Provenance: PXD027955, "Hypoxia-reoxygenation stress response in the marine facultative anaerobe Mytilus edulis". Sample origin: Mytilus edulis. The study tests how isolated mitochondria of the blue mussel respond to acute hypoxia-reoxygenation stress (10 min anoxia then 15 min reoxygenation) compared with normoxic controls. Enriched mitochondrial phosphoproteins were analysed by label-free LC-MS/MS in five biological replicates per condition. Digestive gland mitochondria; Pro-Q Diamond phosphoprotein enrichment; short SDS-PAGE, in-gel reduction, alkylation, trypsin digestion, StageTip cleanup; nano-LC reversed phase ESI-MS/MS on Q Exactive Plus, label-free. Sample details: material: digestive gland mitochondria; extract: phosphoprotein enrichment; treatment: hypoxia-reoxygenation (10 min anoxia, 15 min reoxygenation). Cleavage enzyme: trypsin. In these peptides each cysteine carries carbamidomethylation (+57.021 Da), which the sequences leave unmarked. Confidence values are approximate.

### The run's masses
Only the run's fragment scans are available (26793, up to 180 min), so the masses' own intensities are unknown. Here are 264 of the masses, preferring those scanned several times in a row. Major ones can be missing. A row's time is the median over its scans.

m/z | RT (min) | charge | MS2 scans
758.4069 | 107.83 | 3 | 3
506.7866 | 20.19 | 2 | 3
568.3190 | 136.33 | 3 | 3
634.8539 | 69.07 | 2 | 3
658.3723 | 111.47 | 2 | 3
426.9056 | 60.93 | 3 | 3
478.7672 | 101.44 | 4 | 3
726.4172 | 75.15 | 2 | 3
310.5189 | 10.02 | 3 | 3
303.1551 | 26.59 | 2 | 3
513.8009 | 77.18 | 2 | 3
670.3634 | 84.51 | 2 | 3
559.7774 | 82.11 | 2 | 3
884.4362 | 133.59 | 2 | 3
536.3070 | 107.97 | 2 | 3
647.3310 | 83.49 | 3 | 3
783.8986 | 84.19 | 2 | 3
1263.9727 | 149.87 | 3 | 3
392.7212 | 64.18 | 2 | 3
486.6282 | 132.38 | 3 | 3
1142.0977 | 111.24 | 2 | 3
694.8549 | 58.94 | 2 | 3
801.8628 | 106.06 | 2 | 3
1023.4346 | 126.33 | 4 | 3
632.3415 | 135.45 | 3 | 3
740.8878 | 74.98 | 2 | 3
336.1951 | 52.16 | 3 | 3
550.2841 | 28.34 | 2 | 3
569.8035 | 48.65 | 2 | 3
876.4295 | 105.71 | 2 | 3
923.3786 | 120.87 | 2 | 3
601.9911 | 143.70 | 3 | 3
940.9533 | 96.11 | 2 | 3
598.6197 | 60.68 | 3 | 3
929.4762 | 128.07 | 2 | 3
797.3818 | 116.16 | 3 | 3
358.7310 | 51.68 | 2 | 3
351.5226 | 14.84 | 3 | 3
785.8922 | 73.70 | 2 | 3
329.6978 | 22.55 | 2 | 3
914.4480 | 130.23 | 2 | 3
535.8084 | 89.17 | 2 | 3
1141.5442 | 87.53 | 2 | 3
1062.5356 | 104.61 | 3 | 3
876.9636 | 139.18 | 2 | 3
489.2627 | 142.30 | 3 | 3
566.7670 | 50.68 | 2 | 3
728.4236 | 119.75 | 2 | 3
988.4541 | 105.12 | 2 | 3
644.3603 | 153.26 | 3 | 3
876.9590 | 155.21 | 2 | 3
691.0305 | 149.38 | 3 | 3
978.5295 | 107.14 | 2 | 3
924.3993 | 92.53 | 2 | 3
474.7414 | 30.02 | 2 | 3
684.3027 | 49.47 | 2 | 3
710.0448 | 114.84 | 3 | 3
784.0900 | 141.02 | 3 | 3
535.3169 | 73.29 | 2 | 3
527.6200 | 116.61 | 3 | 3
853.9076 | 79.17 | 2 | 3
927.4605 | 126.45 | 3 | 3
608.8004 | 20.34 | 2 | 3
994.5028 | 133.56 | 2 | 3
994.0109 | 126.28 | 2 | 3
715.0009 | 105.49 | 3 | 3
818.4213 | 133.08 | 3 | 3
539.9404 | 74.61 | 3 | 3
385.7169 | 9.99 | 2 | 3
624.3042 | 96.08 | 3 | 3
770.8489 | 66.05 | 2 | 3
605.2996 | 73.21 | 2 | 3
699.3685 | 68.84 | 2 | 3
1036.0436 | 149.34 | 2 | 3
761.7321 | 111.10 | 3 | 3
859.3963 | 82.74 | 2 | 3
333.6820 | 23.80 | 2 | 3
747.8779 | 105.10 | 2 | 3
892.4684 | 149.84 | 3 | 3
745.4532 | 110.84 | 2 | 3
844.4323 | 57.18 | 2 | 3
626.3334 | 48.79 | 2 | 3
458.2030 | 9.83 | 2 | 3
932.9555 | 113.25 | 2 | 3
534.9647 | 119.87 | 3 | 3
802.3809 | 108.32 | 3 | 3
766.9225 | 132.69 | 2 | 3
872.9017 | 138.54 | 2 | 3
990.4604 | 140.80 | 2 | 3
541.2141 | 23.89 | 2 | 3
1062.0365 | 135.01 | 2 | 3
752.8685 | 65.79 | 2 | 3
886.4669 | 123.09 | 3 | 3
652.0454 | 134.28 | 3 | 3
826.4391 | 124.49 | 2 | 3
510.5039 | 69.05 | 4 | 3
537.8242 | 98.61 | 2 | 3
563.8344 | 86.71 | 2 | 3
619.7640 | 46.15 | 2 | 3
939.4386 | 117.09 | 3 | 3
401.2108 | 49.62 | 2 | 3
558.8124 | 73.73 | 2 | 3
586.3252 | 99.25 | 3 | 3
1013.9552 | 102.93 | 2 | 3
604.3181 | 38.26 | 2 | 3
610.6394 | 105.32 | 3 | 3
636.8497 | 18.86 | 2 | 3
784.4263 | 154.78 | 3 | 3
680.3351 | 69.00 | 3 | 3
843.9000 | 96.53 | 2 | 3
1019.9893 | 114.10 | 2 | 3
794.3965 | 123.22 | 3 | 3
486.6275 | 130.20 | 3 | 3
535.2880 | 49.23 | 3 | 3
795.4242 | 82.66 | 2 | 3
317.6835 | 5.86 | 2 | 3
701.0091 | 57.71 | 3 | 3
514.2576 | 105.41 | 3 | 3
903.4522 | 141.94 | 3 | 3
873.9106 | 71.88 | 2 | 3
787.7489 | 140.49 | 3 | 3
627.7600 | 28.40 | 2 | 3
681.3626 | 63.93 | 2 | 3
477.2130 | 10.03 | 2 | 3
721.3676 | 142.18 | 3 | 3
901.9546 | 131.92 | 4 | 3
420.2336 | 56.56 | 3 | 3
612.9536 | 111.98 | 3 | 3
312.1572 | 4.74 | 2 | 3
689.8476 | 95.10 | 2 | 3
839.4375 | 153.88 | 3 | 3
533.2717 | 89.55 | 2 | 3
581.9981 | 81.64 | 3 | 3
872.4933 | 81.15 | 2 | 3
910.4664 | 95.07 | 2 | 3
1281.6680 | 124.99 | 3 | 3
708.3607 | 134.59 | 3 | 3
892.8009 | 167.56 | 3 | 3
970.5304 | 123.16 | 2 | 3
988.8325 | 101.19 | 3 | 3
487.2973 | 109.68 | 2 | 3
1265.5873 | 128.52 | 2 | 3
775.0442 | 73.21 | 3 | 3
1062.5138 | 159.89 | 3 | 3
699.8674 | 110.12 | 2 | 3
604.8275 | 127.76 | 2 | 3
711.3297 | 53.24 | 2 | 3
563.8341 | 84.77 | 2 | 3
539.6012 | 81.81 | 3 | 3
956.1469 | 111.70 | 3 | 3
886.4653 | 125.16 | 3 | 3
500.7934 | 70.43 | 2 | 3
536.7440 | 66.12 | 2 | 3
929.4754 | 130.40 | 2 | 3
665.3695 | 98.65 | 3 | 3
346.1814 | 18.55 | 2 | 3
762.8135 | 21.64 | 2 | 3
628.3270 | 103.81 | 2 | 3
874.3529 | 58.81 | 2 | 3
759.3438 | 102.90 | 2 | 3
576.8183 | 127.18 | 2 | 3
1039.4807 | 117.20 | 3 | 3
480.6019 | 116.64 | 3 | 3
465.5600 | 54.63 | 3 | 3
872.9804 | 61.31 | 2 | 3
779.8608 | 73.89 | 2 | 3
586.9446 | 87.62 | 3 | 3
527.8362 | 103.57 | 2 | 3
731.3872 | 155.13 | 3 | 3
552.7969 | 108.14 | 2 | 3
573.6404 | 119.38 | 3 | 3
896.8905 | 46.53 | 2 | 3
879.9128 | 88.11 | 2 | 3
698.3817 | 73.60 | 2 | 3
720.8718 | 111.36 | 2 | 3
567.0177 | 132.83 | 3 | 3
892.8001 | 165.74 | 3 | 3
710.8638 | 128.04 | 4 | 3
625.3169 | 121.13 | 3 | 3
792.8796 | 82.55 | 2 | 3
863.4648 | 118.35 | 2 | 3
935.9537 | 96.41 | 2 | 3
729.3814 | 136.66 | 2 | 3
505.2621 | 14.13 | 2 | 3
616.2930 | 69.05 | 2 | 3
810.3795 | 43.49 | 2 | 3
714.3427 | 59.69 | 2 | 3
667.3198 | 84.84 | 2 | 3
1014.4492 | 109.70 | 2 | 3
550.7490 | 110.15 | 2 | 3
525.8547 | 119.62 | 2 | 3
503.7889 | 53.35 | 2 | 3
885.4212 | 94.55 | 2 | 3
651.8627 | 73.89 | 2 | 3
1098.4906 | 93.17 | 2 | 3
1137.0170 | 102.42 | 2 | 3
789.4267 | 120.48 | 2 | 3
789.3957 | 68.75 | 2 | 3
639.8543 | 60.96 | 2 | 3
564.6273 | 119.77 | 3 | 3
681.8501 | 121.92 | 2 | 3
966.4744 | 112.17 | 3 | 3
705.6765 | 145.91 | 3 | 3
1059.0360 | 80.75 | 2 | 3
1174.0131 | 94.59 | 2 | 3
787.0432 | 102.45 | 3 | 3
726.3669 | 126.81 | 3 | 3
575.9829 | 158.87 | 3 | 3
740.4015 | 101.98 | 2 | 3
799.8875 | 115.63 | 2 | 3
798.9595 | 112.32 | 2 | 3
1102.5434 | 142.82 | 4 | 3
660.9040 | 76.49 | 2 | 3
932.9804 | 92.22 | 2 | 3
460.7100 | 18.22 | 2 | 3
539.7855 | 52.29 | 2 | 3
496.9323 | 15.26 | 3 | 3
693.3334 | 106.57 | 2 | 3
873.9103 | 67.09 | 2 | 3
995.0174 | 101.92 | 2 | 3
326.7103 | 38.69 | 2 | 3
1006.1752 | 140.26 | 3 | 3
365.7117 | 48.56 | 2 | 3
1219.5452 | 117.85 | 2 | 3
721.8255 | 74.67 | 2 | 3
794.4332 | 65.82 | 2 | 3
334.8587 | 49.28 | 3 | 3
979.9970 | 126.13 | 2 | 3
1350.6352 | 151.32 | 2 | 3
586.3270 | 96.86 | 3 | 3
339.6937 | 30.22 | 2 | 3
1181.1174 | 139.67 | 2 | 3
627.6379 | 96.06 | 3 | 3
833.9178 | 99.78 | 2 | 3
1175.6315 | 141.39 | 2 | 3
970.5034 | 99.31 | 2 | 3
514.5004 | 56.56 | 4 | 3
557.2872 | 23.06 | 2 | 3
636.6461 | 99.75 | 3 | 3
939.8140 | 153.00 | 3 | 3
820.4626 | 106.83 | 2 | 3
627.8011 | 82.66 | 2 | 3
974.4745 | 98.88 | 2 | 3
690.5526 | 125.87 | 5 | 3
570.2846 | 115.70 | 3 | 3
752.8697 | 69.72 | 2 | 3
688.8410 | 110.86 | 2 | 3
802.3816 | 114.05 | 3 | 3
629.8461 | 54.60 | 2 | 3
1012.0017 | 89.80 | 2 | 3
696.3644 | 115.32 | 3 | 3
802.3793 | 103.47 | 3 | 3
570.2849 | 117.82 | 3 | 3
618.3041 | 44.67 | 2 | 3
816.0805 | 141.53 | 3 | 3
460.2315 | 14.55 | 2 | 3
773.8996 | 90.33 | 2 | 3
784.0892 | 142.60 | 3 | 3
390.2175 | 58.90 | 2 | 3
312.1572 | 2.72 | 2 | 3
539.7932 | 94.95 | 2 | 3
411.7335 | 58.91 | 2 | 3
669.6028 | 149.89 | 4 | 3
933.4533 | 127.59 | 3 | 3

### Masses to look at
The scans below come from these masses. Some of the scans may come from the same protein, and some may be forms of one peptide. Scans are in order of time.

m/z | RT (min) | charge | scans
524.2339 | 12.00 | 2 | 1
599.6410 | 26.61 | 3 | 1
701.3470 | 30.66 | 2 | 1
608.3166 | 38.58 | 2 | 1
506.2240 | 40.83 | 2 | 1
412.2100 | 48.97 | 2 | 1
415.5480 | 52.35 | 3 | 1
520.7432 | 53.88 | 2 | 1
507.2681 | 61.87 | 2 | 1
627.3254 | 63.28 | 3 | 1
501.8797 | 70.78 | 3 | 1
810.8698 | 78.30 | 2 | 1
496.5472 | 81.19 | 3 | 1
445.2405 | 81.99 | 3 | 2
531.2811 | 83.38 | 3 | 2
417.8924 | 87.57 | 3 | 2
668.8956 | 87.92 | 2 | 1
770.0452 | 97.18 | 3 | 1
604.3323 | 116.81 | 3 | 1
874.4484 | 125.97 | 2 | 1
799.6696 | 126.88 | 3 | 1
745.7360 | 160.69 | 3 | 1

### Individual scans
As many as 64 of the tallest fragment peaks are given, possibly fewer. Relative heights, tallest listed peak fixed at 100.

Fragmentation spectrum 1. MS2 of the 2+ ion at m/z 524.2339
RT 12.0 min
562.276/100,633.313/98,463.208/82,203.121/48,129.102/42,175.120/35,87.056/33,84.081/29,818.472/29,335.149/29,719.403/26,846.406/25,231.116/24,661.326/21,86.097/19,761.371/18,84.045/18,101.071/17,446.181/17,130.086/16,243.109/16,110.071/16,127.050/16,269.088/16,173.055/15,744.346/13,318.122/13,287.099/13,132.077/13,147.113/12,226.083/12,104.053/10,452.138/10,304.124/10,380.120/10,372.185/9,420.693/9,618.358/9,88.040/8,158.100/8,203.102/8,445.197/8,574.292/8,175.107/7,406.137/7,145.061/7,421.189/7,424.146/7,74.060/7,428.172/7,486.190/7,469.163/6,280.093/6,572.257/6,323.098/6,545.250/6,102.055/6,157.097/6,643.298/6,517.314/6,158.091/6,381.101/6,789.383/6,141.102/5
Ions assigned:
imm. Q-17	84.045
imm. N	87.056
imm. D	88.040
imm. Q	101.071
a2	145.061
y1-17	158.091
b2	173.055
y1	175.120
int. NQ	243.109
b3-18	269.088
b3	287.099
y2-17	318.122
y2	335.149
y3-18	445.197
y3-17	446.181
y3	463.208
b5-17	469.163
b5	486.190
y4-17	545.250
y4	562.276
y5	633.313
y6-17	744.346
y6	761.371
Likeliest peptide: GDNQAVQCR
How sure: 99%
Protein: L-2-hydroxyglutarate dehydrogenase, mitochondrial (MEDL_41068, A0A8S3TBA5)

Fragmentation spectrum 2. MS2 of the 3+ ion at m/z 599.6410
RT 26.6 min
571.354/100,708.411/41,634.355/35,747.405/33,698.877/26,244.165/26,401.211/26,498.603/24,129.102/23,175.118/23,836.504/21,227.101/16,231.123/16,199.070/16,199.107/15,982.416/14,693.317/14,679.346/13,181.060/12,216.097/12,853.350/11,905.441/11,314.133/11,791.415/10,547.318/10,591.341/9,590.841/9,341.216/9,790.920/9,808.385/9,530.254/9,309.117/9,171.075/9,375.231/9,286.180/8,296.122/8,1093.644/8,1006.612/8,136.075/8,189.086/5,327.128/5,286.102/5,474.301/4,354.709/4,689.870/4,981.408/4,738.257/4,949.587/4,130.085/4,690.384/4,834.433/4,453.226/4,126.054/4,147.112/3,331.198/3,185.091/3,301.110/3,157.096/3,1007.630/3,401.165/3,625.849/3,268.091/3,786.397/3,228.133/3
Ions assigned:
int. SP-28	157.096
y1	175.118
int. SP	185.091
a2	189.086
b2-18	199.070
int. PE-28	199.107
int. PE	227.101
b3-18	286.102
y5^2+	286.180
int. SPE-18	296.122
int. SPE	314.133
y6^2+	354.709
y3	375.231
b4	401.165
y4	474.301
y14^3+	498.603
y10^2+	547.318
y5	571.354
y11^2+	590.841
y11^2+ isotope	591.341
y12^2+	634.355
y13-18^2+	689.870
y13^2+	698.877
y6	708.411
y14^2+	747.405
y15^2+	790.920
y15^2+ isotope	791.415
y16^2+	834.433
y7	836.504
y8	949.587
y9	1006.612
y10	1093.644
Likeliest peptide: ESSPESSSGIKHPVTVR
How sure: 99%
Protein: L-2-hydroxyglutarate dehydrogenase, mitochondrial (MEDL_41068, A0A8S3TBA5)
Further peaks fit a co-eluting peptide: ESQCYEPER (2+), giving y3 401.211, y4 530.254, y5 693.317, y6 853.350, y7 981.408

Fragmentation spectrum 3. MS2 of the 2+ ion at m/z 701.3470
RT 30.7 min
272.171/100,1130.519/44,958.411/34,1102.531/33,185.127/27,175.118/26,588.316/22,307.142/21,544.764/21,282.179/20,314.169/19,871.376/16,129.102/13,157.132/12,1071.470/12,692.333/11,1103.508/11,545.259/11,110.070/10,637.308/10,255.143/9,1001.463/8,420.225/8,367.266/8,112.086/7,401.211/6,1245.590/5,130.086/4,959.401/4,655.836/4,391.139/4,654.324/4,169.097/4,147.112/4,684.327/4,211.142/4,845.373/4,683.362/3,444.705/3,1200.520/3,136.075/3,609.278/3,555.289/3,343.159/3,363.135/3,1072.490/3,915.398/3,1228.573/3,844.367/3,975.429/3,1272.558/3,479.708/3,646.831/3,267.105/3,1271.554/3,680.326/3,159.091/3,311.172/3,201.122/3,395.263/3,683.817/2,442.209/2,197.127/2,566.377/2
Ions assigned:
imm. R-17	112.086
a2	157.132
y1	175.118
b2	185.127
int. LS	201.122
y2-17	255.143
y2	272.171
b3	314.169
y3	401.211
y7^2+	444.705
y8-17^2+	479.708
y9^2+	544.764
y10^2+	609.278
y5-17	654.324
p-18^2+	692.333
b8	845.373
y7-17	871.376
y8-17	958.411
y8	975.429
b9	1001.463
b10	1130.519
y10-17	1200.520
Likeliest peptide: LAELSGCNREPR
How sure: 99%
Protein: L-2-hydroxyglutarate dehydrogenase, mitochondrial (MEDL_41068, A0A8S3TBA5)

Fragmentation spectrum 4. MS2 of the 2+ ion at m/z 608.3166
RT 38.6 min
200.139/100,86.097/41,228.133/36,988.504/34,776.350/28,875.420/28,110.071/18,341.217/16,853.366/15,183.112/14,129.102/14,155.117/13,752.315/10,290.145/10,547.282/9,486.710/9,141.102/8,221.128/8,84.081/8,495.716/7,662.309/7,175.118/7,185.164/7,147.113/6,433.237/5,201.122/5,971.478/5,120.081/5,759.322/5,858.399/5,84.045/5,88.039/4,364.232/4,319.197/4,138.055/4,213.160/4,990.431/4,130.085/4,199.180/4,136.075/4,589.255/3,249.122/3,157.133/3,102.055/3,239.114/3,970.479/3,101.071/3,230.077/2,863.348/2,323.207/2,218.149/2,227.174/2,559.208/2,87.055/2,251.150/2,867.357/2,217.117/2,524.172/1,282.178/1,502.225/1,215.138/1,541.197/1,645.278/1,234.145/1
Ions assigned:
imm. K-17	84.081
imm. L/I	86.097
a1	87.055
imm. D	88.039
y1-18	129.102
y1-17	130.085
y1	147.113
int. LV-28	185.164
a2	200.139
y2-17	201.122
int. LV	213.160
y2	218.149
b2	228.133
int. ND	230.077
y3	319.197
b3-18	323.207
b3	341.217
y4	433.237
y5	547.282
y6-17	645.278
y6	662.309
y7-17	759.322
y7	776.350
y8-17	858.399
y8	875.420
y9-17	971.478
y9	988.504
Likeliest peptide: NILVNDNNTAK
How sure: 90%
Protein: Tyrosine-protein kinase (MEDL_5150, A0A8S3PZU0)
Further peaks fit a co-eluting peptide: LLHTYSPDDR (2+), giving y1 175.118, b2 227.174, y2 290.145, b3 364.232, y4 502.225, y5 589.255, y6 752.315, y7 853.366, y8 990.431

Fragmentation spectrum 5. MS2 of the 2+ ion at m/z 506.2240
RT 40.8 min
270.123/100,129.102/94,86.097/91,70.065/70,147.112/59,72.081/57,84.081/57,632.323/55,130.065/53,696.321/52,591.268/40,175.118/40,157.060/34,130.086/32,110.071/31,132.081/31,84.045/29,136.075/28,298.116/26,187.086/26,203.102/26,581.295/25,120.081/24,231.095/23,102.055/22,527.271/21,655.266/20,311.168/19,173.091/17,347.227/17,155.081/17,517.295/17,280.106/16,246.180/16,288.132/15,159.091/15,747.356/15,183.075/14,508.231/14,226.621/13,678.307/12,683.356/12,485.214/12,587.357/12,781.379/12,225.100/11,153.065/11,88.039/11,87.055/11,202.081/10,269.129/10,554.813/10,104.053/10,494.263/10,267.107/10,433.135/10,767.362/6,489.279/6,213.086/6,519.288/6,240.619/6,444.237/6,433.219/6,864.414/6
Ions assigned:
imm. V	72.081
imm. E-18	84.045
a1	102.055
imm. M	104.053
imm. W	159.091
a2	173.091
y1	175.118
b2-18	183.075
y3-64	444.237
y3	508.231
y4-64	591.268
y4	655.266
y6-64	747.356
Likeliest peptide: EAGVM(ox)M(ox)WR
How sure: 90%
Protein: 2-oxoisovalerate dehydrogenase subunit alpha (MEDL_18244, A0A8S3R720)

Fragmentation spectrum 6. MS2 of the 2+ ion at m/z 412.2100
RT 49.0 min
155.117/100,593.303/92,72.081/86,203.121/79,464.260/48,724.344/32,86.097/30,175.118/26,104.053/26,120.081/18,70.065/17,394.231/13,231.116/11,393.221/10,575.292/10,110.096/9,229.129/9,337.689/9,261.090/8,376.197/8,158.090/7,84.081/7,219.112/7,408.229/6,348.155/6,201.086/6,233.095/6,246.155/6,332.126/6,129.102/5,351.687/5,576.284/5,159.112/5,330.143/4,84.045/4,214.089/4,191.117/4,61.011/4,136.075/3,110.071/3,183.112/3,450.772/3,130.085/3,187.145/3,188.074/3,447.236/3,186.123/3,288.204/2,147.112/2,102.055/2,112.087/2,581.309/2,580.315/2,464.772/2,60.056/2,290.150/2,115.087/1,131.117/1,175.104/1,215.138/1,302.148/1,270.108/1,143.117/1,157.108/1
Ions assigned:
imm. V	72.081
imm. E-18	84.045
imm. E	102.055
imm. M	104.053
imm. R-17	112.087
imm. F	120.081
y1-18	157.108
y1-17	158.090
y1	175.118
int. AF-28	191.117
int. EA	201.086
a2	203.121
int. AF	219.112
y2-17	229.129
b2	231.116
int. ME-28	233.095
y2	246.155
int. ME	261.090
int. AFA	290.150
int. EAF-18	330.143
int. MEA	332.126
int. EAF	348.155
y3-17	376.197
y3	393.221
y4-17	447.236
y4	464.260
y5-18	575.292
y5	593.303
y6	724.344
Likeliest peptide: VMEAFAR
How sure: 99%
Protein: 2-oxoisovalerate dehydrogenase subunit alpha (MEDL_18244, A0A8S3R720)

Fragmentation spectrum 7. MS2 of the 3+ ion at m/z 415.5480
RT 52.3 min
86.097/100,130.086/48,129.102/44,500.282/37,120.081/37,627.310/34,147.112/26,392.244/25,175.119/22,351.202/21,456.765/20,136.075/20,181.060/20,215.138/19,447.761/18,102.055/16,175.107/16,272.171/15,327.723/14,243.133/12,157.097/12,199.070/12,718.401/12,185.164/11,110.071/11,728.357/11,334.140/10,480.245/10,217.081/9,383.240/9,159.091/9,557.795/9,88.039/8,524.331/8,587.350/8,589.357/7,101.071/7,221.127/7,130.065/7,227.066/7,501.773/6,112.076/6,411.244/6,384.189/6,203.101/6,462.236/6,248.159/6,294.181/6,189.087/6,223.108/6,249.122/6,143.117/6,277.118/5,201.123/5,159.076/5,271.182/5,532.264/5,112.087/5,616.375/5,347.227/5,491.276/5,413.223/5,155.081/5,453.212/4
Ions assigned:
imm. L/I	86.097
imm. D	88.039
a1	102.055
imm. R-17	112.087
y1	175.119
a2	217.081
b2-18	227.066
y4^2+	271.182
y2	272.171
y5^2+	327.723
y6-18^2+	383.240
y6^2+	392.244
y3-17	411.244
y7-18^2+	447.761
y7^2+	456.765
y8-18^2+	491.276
y8^2+	500.282
y4-17	524.331
y9^2+	557.795
Likeliest peptide: EDSEELLRPR selected as M+1
How sure: 99%
Protein: Tyrosine-protein kinase (MEDL_5150, A0A8S3PZU0)

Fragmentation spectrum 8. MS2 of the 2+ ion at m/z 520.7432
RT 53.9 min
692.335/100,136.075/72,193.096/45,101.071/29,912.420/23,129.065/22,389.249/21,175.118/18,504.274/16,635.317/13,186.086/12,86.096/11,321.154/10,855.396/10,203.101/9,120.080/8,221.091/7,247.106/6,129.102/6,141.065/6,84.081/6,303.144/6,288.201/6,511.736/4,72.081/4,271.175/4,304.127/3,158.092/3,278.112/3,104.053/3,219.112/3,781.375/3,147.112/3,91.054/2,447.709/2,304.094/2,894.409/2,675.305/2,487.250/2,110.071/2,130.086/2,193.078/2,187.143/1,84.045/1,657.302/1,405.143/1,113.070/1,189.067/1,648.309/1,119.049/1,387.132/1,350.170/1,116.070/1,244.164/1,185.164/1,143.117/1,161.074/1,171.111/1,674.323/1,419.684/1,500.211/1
Ions assigned:
imm. L/I	86.096
a2	101.071
imm. M	104.053
b2	129.065
imm. Y	136.075
a3	158.092
int. GM-28	161.074
y1	175.118
b3	186.086
int. GM	189.067
int. GY-28	193.096
int. GY	221.091
y2-17	271.175
int. GYG	278.112
y2	288.201
int. GMD	304.094
y3	389.249
int. GMDT	405.143
y8-18^2+	447.709
y4-17	487.250
y4	504.274
p-18^2+	511.736
y5	635.317
y6-18	674.323
y6-17	675.305
y6	692.335
y7	855.396
y8-18	894.409
y8	912.420
Likeliest peptide: GAGYGMDTIR
How sure: 99%
Protein: 2-oxoisovalerate dehydrogenase subunit alpha (MEDL_18244, A0A8S3R720)

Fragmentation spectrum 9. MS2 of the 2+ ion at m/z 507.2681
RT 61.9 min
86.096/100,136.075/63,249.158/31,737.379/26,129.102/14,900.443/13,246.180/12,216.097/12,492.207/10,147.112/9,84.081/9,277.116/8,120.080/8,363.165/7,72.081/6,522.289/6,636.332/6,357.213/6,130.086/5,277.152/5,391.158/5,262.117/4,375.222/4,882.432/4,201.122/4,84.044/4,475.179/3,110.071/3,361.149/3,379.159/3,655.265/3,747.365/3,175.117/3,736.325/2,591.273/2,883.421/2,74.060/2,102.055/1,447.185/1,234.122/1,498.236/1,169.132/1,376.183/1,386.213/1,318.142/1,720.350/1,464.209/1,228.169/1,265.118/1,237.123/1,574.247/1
Ions assigned:
imm. V	72.081
imm. T	74.060
imm. E-18	84.044
imm. K-17	84.081
imm. L/I	86.096
imm. E	102.055
imm. F	120.080
y1-18	129.102
y1-17	130.086
imm. Y	136.075
y1	147.112
int. TN	216.097
y2-18	228.169
int. NF-28	234.122
int. YT-28	237.123
y2	246.180
a2	249.158
int. NF	262.117
int. YT	265.118
int. FE	277.116
b2	277.152
y3-18	357.213
int. YTN-18	361.149
int. TNF	363.165
y3	375.222
int. FEV	376.183
int. YTN	379.159
int. NFE	391.158
int. TNFE	492.207
y4	522.289
y5	636.332
y6-17	720.350
y6	737.379
y7-18	882.432
y7-17	883.421
y7	900.443
Likeliest peptide: IYTNFEVK
How sure: 99%
Protein: L-2-hydroxyglutarate dehydrogenase, mitochondrial (MEDL_41068, A0A8S3TBA5)

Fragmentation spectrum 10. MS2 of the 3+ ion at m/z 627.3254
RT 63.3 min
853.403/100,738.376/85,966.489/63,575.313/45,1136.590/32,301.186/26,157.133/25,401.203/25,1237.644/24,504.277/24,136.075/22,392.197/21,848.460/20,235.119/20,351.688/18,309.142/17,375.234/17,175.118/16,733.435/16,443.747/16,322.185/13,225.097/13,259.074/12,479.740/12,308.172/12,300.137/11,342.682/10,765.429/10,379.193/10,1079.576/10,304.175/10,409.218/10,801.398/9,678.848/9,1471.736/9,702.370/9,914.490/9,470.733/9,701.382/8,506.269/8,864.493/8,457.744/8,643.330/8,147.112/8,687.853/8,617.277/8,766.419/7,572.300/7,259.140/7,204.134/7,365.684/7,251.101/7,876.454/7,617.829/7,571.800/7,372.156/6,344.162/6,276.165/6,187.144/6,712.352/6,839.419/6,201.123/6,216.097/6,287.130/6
Ions assigned:
imm. Y	136.075
a2	157.133
y1	175.118
int. VT	201.123
int. HS	225.097
int. PH	235.119
y2-17	259.140
y2	276.165
b3-18	304.175
b3	322.185
y3	375.234
b8-18^2+	392.197
b8^2+	401.203
b4	409.218
b9^2+	457.744
y4	504.277
b5	506.269
b11^2+	571.800
b11^2+ isotope	572.300
y5	575.313
b6	643.330
y12-18^2+	678.848
y12^2+	687.853
y6	738.376
b8	801.398
y15-18^2+	839.419
y7	853.403
b9	914.490
y8	966.489
y9	1079.576
y10	1136.590
y11	1237.644
Likeliest peptide: AIHSPHTGIIDYAEVTR
How sure: 99%
Protein: L-2-hydroxyglutarate dehydrogenase, mitochondrial (MEDL_41068, A0A8S3TBA5)

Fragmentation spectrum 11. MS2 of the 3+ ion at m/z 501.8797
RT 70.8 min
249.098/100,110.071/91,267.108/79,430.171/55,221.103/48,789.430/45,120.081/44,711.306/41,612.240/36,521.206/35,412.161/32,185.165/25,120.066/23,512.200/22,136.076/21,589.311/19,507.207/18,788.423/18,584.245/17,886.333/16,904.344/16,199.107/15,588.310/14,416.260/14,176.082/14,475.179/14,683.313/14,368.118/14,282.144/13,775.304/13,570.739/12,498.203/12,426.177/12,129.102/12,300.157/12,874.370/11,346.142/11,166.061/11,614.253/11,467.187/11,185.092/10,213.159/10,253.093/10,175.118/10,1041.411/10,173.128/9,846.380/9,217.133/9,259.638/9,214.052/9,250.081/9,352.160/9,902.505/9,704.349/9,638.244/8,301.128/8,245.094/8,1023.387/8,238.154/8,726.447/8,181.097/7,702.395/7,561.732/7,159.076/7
Ions assigned:
imm. H	110.071
y1	120.066
imm. F	120.081
imm. Y	136.076
int. PM(ox)	245.094
b2-18	249.098
int. DH	253.093
b2	267.108
y3-64	300.157
int. HY	301.128
y3-18	346.142
int. DHV	352.160
int. DDH	368.118
b3-18	412.161
b3	430.171
int. DDHV	467.187
int. PFDD	475.179
b8-18^2+	512.200
b8^2+	521.206
b9-18^2+	561.732
b9^2+	570.739
int. PFDDH	612.240
int. PFDDHV	711.306
b7-18	886.333
b7	904.344
b8-18	1023.387
b8	1041.411
Likeliest peptide: EHYPFDDHVPM(ox)T
How sure: 99%
Protein: 2-oxoisovalerate dehydrogenase subunit alpha (MEDL_18244, A0A8S3R720)

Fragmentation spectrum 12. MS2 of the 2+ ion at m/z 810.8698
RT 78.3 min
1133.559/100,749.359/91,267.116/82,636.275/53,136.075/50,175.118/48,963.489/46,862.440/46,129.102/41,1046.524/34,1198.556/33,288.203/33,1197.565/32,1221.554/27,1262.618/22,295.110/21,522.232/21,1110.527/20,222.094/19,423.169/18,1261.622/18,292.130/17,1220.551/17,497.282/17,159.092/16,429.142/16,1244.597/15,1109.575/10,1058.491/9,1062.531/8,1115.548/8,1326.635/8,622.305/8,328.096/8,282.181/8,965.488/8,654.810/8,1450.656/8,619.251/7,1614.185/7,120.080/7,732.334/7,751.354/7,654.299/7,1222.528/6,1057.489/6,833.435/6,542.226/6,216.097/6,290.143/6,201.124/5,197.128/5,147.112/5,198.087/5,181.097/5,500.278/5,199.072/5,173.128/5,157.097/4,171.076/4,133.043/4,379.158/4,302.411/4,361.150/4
Ions assigned:
imm. Y	136.075
y1	175.118
int. QS-18	198.087
int. QS	216.097
a2	267.116
y2	290.143
int. YQ	292.130
b2	295.110
int. YQS-18	361.150
int. YQS	379.158
b3	423.169
y4	522.232
y5-17	619.251
y5	636.275
y11-18^2+	654.299
y6-17	732.334
y6	749.359
y7	862.440
y8	963.489
y9-64	1046.524
y9	1110.527
y10-64	1133.559
y10	1197.565
y11-64	1261.622
y11-64 isotope	1262.618
Likeliest peptide: MYQSM(ox)TLLNTMDR selected as M+1
How sure: 99%
Protein: 2-oxoisovalerate dehydrogenase subunit alpha (MEDL_18244, A0A8S3R720)

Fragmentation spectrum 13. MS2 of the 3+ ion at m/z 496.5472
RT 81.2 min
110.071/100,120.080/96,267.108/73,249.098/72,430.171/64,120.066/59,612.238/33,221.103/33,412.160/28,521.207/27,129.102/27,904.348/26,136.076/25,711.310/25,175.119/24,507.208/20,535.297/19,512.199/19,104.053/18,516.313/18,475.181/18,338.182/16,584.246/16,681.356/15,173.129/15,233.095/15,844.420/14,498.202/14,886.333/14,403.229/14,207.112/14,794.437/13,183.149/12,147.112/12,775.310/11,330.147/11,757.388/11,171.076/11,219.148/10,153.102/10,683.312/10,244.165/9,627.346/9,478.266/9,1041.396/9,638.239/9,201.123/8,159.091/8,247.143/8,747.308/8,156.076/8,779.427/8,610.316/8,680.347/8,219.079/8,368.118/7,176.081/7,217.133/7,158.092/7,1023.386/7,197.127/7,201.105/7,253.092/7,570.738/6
Against scan 11, the neutral mass is about 16.00 Da lighter. The peaks in common include scan 11's b2, b3, b7, b8, b8^2+, b9^2+ and y1.
Ions assigned:
imm. M	104.053
imm. H	110.071
y1	120.066
imm. F	120.080
imm. Y	136.076
int. VP	197.127
y2-18	233.095
b2-18	249.098
int. DH	253.092
b2	267.108
y3-18	330.147
int. DDH	368.118
b3-18	412.160
b3	430.171
int. PFDD	475.181
b8-18^2+	512.199
b8^2+	521.207
b9^2+	570.738
int. PFDDH	612.238
int. PFDDHV	711.310
b7-18	886.333
b7	904.348
b8-18	1023.386
b8	1041.396
Likeliest peptide: EHYPFDDHVPMT
How sure: 99%
Protein: 2-oxoisovalerate dehydrogenase subunit alpha (MEDL_18244, A0A8S3R720)

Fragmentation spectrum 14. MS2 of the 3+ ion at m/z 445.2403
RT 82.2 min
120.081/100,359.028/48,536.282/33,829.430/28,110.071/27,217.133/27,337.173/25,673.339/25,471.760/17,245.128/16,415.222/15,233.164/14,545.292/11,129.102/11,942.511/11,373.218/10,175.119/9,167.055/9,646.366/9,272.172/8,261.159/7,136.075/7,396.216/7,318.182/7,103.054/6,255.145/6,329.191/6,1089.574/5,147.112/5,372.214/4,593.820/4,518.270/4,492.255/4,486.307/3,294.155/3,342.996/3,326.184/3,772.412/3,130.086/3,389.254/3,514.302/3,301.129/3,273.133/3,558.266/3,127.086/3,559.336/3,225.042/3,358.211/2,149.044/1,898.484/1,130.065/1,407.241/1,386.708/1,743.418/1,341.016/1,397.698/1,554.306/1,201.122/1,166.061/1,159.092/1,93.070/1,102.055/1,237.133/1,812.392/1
Ions assigned:
imm. H	110.071
imm. F	120.081
imm. Y	136.075
y1	175.119
a2	217.133
int. FL-28	233.164
int. VH	237.133
b2	245.128
y2-17	255.145
int. FL	261.159
y2	272.172
int. HY-28	273.133
int. GVH	294.155
int. HY	301.129
int. FLG	318.182
y5^2+	337.173
int. PFL	358.211
y3	373.218
y6^2+	386.708
y10^3+	396.216
int. LGVH	407.241
y7^2+	415.222
y8^2+	471.760
int. PFLGV	514.302
y4-18	518.270
y4	536.282
y9^2+	545.292
y10^2+	593.820
y5	673.339
y6	772.412
y7	829.430
y8	942.511
y9	1089.574
Likeliest peptide: FPFLGVHYTPR
How sure: 99%
Protein: L-2-hydroxyglutarate dehydrogenase, mitochondrial (MEDL_41068, A0A8S3TBA5)

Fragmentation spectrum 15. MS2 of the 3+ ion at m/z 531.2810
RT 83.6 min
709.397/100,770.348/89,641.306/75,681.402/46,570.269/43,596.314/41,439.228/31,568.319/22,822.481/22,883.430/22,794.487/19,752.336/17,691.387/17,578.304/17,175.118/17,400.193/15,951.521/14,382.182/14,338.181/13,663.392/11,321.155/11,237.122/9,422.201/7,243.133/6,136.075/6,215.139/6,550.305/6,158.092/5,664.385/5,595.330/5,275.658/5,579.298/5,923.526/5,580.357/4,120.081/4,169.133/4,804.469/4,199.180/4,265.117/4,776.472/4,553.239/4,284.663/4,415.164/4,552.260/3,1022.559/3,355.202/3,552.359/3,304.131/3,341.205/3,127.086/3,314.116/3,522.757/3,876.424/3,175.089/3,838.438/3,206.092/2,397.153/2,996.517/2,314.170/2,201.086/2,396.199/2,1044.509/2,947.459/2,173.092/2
Ions assigned:
imm. Y	136.075
y1-17	158.092
int. EA-28	173.092
y1	175.118
int. EA	201.086
int. IE-28	215.139
int. TY-28	237.122
int. IE	243.133
int. TY	265.117
int. AMT	304.131
int. IEA	314.170
y5^2+	321.155
y2	338.181
b6^2+	355.202
b3-18	382.182
b3	400.193
y3-17	422.201
y3	439.228
y4-18	552.260
y4-17	553.239
a5	568.319
y4	570.269
b5-18	578.304
b5	596.314
y5	641.306
a6	681.402
b6-18	691.387
b6	709.397
y6-18	752.336
y6	770.348
a7	794.487
b7-18	804.469
b7	822.481
y7	883.430
a8	923.526
b8	951.521
y8	996.517
b9	1022.559
Likeliest peptide: ENRPVLIEAMTYR
How sure: 99%
Protein: 2-oxoisovalerate dehydrogenase subunit alpha (MEDL_18244, A0A8S3R720)

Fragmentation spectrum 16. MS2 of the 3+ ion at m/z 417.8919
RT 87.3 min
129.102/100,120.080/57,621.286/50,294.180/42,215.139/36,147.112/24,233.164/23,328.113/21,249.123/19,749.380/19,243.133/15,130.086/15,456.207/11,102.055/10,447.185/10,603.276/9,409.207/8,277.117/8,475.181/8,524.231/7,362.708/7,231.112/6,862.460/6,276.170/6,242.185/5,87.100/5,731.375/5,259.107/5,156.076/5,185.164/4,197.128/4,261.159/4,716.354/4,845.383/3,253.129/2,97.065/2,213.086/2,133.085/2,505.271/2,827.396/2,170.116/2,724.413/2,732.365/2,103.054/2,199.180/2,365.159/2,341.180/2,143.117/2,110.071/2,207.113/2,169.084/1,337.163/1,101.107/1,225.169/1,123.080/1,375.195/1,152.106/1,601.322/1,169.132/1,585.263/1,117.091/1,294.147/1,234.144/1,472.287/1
Ions assigned:
imm. K	101.107
imm. E	102.055
imm. F	120.080
y1-18	129.102
y1-17	130.086
y1	147.112
int. PD	213.086
a2	215.139
int. FI-28	233.164
int. IK	242.185
b2	243.133
int. EF-28	249.123
int. EF-18	259.107
int. FI	261.159
y2-18	276.170
int. EF	277.117
y2	294.180
int. PDD	328.113
int. KPD	341.180
y6^2+	375.195
y3	409.207
int. KPDD	456.207
int. PDDF	475.181
y8^2+	505.271
y4	524.231
y5-18	603.276
y5	621.286
y6-18	731.375
y6	749.380
y7	862.460
Likeliest peptide: LEFIKPDDFK
How sure: 99%
Protein: 2-oxoisovalerate dehydrogenase subunit alpha (MEDL_18244, A0A8S3R720)

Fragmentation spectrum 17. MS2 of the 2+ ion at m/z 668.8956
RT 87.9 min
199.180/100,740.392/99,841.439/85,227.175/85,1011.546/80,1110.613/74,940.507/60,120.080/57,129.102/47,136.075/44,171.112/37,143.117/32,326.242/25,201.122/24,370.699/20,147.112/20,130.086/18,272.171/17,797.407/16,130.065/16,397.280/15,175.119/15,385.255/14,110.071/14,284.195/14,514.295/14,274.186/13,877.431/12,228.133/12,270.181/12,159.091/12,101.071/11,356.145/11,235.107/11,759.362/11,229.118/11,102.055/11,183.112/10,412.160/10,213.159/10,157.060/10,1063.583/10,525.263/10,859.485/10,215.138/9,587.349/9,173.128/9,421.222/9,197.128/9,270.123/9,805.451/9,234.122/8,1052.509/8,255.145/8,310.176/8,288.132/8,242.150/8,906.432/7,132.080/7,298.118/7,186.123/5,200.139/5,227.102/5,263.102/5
Ions assigned:
imm. E	102.055
int. VA-28	143.117
int. VA	171.112
int. VT-28	173.128
y1	175.119
int. VT-18	183.112
a2	199.180
int. VT	201.122
int. IV	213.159
int. PE	227.102
b2	227.175
y2-17	255.145
int. VAV	270.181
y2	272.171
int. IVA	284.195
b3	326.242
int. PEE	356.145
y6^2+	370.699
y3	385.255
b4	397.280
y7^2+	421.222
y4	514.295
y6	740.392
y7	841.439
y8	940.507
y9	1011.546
y10	1110.613
Likeliest peptide: LIVAVTPEEIPR
How sure: 99%
Protein: L-2-hydroxyglutarate dehydrogenase, mitochondrial (MEDL_41068, A0A8S3TBA5)

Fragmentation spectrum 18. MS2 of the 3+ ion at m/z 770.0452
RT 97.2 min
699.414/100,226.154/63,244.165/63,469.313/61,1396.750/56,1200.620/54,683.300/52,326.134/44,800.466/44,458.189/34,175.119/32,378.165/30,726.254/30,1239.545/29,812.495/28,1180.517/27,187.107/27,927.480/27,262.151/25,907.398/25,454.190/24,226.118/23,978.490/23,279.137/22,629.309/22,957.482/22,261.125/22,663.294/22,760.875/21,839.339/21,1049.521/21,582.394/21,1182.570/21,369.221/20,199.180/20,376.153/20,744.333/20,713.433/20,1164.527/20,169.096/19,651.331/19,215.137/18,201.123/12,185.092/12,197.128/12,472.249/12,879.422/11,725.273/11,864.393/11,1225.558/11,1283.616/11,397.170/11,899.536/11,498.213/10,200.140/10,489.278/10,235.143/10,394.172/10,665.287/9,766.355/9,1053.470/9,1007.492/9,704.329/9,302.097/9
Ions assigned:
y1	175.119
y3	369.221
y5	629.309
b11^2+	651.331
y6	744.333
y7	907.398
Likeliest peptide: KKPNPEMLFTDVYDEMPPR selected as M+1
How sure: 85%
Protein: 2-oxoisovalerate dehydrogenase subunit alpha (MEDL_18244, A0A8S3R720)

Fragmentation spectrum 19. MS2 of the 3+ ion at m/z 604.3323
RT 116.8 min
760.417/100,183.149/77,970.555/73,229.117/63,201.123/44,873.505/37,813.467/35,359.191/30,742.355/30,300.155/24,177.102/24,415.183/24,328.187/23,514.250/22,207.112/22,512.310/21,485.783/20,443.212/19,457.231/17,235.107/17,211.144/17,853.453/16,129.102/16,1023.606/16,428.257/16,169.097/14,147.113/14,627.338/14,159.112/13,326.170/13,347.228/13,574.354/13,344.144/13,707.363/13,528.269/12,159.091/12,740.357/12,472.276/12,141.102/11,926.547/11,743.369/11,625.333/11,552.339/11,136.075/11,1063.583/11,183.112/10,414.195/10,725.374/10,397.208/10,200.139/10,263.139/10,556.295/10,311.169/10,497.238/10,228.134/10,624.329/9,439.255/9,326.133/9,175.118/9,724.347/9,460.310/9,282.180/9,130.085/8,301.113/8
Ions assigned:
y1-18	129.102
y1-17	130.085
y1	147.113
int. PI-28	183.149
int. NL-28	200.139
a2	201.123
int. PI	211.144
int. NL	228.134
b2	229.117
int. DLA	300.155
int. GEN	301.113
int. EVD-18	326.133
b3	328.187
int. EVD	344.144
y3	347.228
int. PIGE	397.208
int. IGEN	414.195
int. DLAD	415.183
b4	443.212
int. EVDL	457.231
y4	460.310
y9^2+	485.783
b5	556.295
y5	574.354
int. PIGENL	624.329
b6	627.338
b7-18	724.347
b7	742.355
y7	760.417
y8	873.505
y9	970.555
Likeliest peptide: VEVDLADVPIGENLTVK
How sure: 99%
Protein: Cytochrome b-c1 complex subunit Rieske, mitochondrial (MEDL_60167, A0A8S3V1V5)

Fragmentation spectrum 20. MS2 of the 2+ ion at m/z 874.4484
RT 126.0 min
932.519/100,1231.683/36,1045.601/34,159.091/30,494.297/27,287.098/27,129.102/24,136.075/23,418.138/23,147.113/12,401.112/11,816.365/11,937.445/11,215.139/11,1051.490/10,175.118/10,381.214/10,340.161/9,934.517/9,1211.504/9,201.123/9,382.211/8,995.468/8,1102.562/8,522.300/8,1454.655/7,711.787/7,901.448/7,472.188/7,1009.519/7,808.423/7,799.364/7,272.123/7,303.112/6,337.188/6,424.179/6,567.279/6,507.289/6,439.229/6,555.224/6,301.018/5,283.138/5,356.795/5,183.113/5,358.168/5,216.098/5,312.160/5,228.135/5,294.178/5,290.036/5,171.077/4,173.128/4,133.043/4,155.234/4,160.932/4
Ions assigned:
y1-18	129.102
y1	147.113
imm. W	159.091
int. LS-28	173.128
int. LS-18	183.113
int. LS	201.123
int. GDV	272.123
int. PNA	283.138
int. NGD	287.098
y2	294.178
b3	303.112
int. GPNA	340.161
y3	381.214
int. LGPN	382.211
b4-17	401.112
b4	418.138
y4	494.297
b7	816.365
y9	932.519
y10	1045.601
y11	1231.683
Likeliest peptide: MNGDVWLGPNAVLSFK
How sure: 99%
Protein: L-2-hydroxyglutarate dehydrogenase, mitochondrial (MEDL_41068, A0A8S3TBA5)

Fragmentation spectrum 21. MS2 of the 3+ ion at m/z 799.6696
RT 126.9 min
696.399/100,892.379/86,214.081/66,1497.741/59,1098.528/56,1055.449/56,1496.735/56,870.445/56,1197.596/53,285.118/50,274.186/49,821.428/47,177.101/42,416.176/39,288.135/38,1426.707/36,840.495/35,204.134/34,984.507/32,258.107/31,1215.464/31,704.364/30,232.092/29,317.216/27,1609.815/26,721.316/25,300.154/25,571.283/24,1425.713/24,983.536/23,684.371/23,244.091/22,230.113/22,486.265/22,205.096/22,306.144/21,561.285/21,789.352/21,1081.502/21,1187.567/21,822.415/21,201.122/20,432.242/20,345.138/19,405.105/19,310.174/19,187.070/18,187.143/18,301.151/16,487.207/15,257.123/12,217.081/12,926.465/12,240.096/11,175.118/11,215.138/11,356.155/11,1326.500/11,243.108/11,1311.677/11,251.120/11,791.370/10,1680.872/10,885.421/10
Ions assigned:
a2	177.101
y2	204.134
b2	205.096
b3-18	288.135
b3	306.144
y3	317.216
int. CED	405.105
y4	432.242
y5	561.285
y6	721.316
b7-18	791.370
y8	892.379
y9	1055.449
y10	1215.464
y11-17	1326.500
Likeliest peptide: GFTLDQFMNQCYGNCEDLGK
How sure: 99%
Protein: 2-oxoisovalerate dehydrogenase subunit alpha (MEDL_18244, A0A8S3R720)
Further peaks fit a co-eluting peptide: SGSAADTQAIADIVNYHLNFYK (3+), giving b3 232.092, y2 310.174, y4 571.283, y5 684.371, y6 821.428, y8 1098.528, y9 1197.596, y11 1425.713, y14 1680.872

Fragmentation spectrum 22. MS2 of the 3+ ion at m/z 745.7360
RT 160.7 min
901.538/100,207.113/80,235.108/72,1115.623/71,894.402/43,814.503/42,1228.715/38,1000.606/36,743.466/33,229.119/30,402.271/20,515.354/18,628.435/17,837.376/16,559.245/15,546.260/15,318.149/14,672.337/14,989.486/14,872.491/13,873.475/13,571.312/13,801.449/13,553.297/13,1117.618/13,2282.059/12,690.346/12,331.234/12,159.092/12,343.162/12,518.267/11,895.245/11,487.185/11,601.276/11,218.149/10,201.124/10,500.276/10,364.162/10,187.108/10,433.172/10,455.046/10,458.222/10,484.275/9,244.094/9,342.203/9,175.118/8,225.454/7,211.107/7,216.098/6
Ions assigned:
int. VS	187.108
y2-17	201.124
a2	207.113
int. QD-28	216.098
y2	218.149
int. DL	229.119
b2	235.108
int. QD	244.094
int. LM(ox)G	318.149
y3	331.234
int. IID	342.203
int. VQD	343.162
y4	402.271
int. DLM(ox)G	433.172
y5	515.354
y6	628.435
b6-18	672.337
b6	690.346
y7	743.466
y8	814.503
b7	837.376
b8	894.402
y9	901.538
y10	1000.606
y11	1115.623
y12	1228.715
Likeliest peptide: SFVQDLM(ox)GIIDVSADILALAK
How sure: 99%
Protein: Cytochrome b-c1 complex subunit Rieske, mitochondrial (MEDL_60167, A0A8S3V1V5)

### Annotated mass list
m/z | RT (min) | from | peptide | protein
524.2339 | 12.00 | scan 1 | GDNQAVQCR | L-2-hydroxyglutarate dehydrogenase, mitochondrial (A0A8S3TBA5)
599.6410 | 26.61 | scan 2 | ESSPESSSGIKHPVTVR | L-2-hydroxyglutarate dehydrogenase, mitochondrial (A0A8S3TBA5)
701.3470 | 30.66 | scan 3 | LAELSGCNREPR | L-2-hydroxyglutarate dehydrogenase, mitochondrial (A0A8S3TBA5)
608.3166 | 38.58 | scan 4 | NILVNDNNTAK | Tyrosine-protein kinase (A0A8S3PZU0)
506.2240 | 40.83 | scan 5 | EAGVM(ox)M(ox)WR | 2-oxoisovalerate dehydrogenase subunit alpha (A0A8S3R720)
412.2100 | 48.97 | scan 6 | VMEAFAR | 2-oxoisovalerate dehydrogenase subunit alpha (A0A8S3R720)
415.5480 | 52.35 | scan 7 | EDSEELLRPR selected as M+1 | Tyrosine-protein kinase (A0A8S3PZU0)
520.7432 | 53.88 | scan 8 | GAGYGMDTIR | 2-oxoisovalerate dehydrogenase subunit alpha (A0A8S3R720)
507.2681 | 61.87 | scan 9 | IYTNFEVK | L-2-hydroxyglutarate dehydrogenase, mitochondrial (A0A8S3TBA5)
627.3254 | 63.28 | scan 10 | AIHSPHTGIIDYAEVTR | L-2-hydroxyglutarate dehydrogenase, mitochondrial (A0A8S3TBA5)
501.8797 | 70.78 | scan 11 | EHYPFDDHVPM(ox)T | 2-oxoisovalerate dehydrogenase subunit alpha (A0A8S3R720)
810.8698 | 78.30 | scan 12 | MYQSM(ox)TLLNTMDR selected as M+1 | 2-oxoisovalerate dehydrogenase subunit alpha (A0A8S3R720)
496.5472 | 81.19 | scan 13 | EHYPFDDHVPMT | 2-oxoisovalerate dehydrogenase subunit alpha (A0A8S3R720)
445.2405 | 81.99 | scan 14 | FPFLGVHYTPR | L-2-hydroxyglutarate dehydrogenase, mitochondrial (A0A8S3TBA5)
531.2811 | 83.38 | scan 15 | ENRPVLIEAMTYR | 2-oxoisovalerate dehydrogenase subunit alpha (A0A8S3R720)
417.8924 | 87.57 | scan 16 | LEFIKPDDFK | 2-oxoisovalerate dehydrogenase subunit alpha (A0A8S3R720)
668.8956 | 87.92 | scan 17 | LIVAVTPEEIPR | L-2-hydroxyglutarate dehydrogenase, mitochondrial (A0A8S3TBA5)
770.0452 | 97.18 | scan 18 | KKPNPEMLFTDVYDEMPPR selected as M+1 | 2-oxoisovalerate dehydrogenase subunit alpha (A0A8S3R720)
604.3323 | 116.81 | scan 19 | VEVDLADVPIGENLTVK | Cytochrome b-c1 complex subunit Rieske, mitochondrial (A0A8S3V1V5)
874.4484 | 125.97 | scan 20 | MNGDVWLGPNAVLSFK | L-2-hydroxyglutarate dehydrogenase, mitochondrial (A0A8S3TBA5)
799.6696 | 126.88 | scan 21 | GFTLDQFMNQCYGNCEDLGK | 2-oxoisovalerate dehydrogenase subunit alpha (A0A8S3R720)
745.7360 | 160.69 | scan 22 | SFVQDLM(ox)GIIDVSADILALAK | Cytochrome b-c1 complex subunit Rieske, mitochondrial (A0A8S3V1V5)

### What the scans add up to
- Scans 1, 2, 3, 9, 10, 14, 17 and 20: 8 peptides of L-2-hydroxyglutarate dehydrogenase, mitochondrial (MEDL_41068, A0A8S3TBA5). These scans cover residues 77-88, 124-140, 153-160, 167-192, 205-216 and 247-273 of its 569 residues.
- Scans 4 and 7: 2 peptides of Tyrosine-protein kinase (MEDL_5150, A0A8S3PZU0). These scans cover residues 89-98 and 316-326 of its 445 residues.
- Scans 5, 6, 8, 11, 12, 13, 15, 16, 18 and 21: 9 peptides of 2-oxoisovalerate dehydrogenase subunit alpha (MEDL_18244, A0A8S3R720). These scans cover residues 48-57, 88-100, 143-170, 271-280, 303-315, 372-378, 383-401 and 418-429 of its 429 residues.
- Scans 19 and 22: 2 peptides of Cytochrome b-c1 complex subunit Rieske, mitochondrial (MEDL_60167, A0A8S3V1V5). These scans cover residues 126-163 of its 269 residues.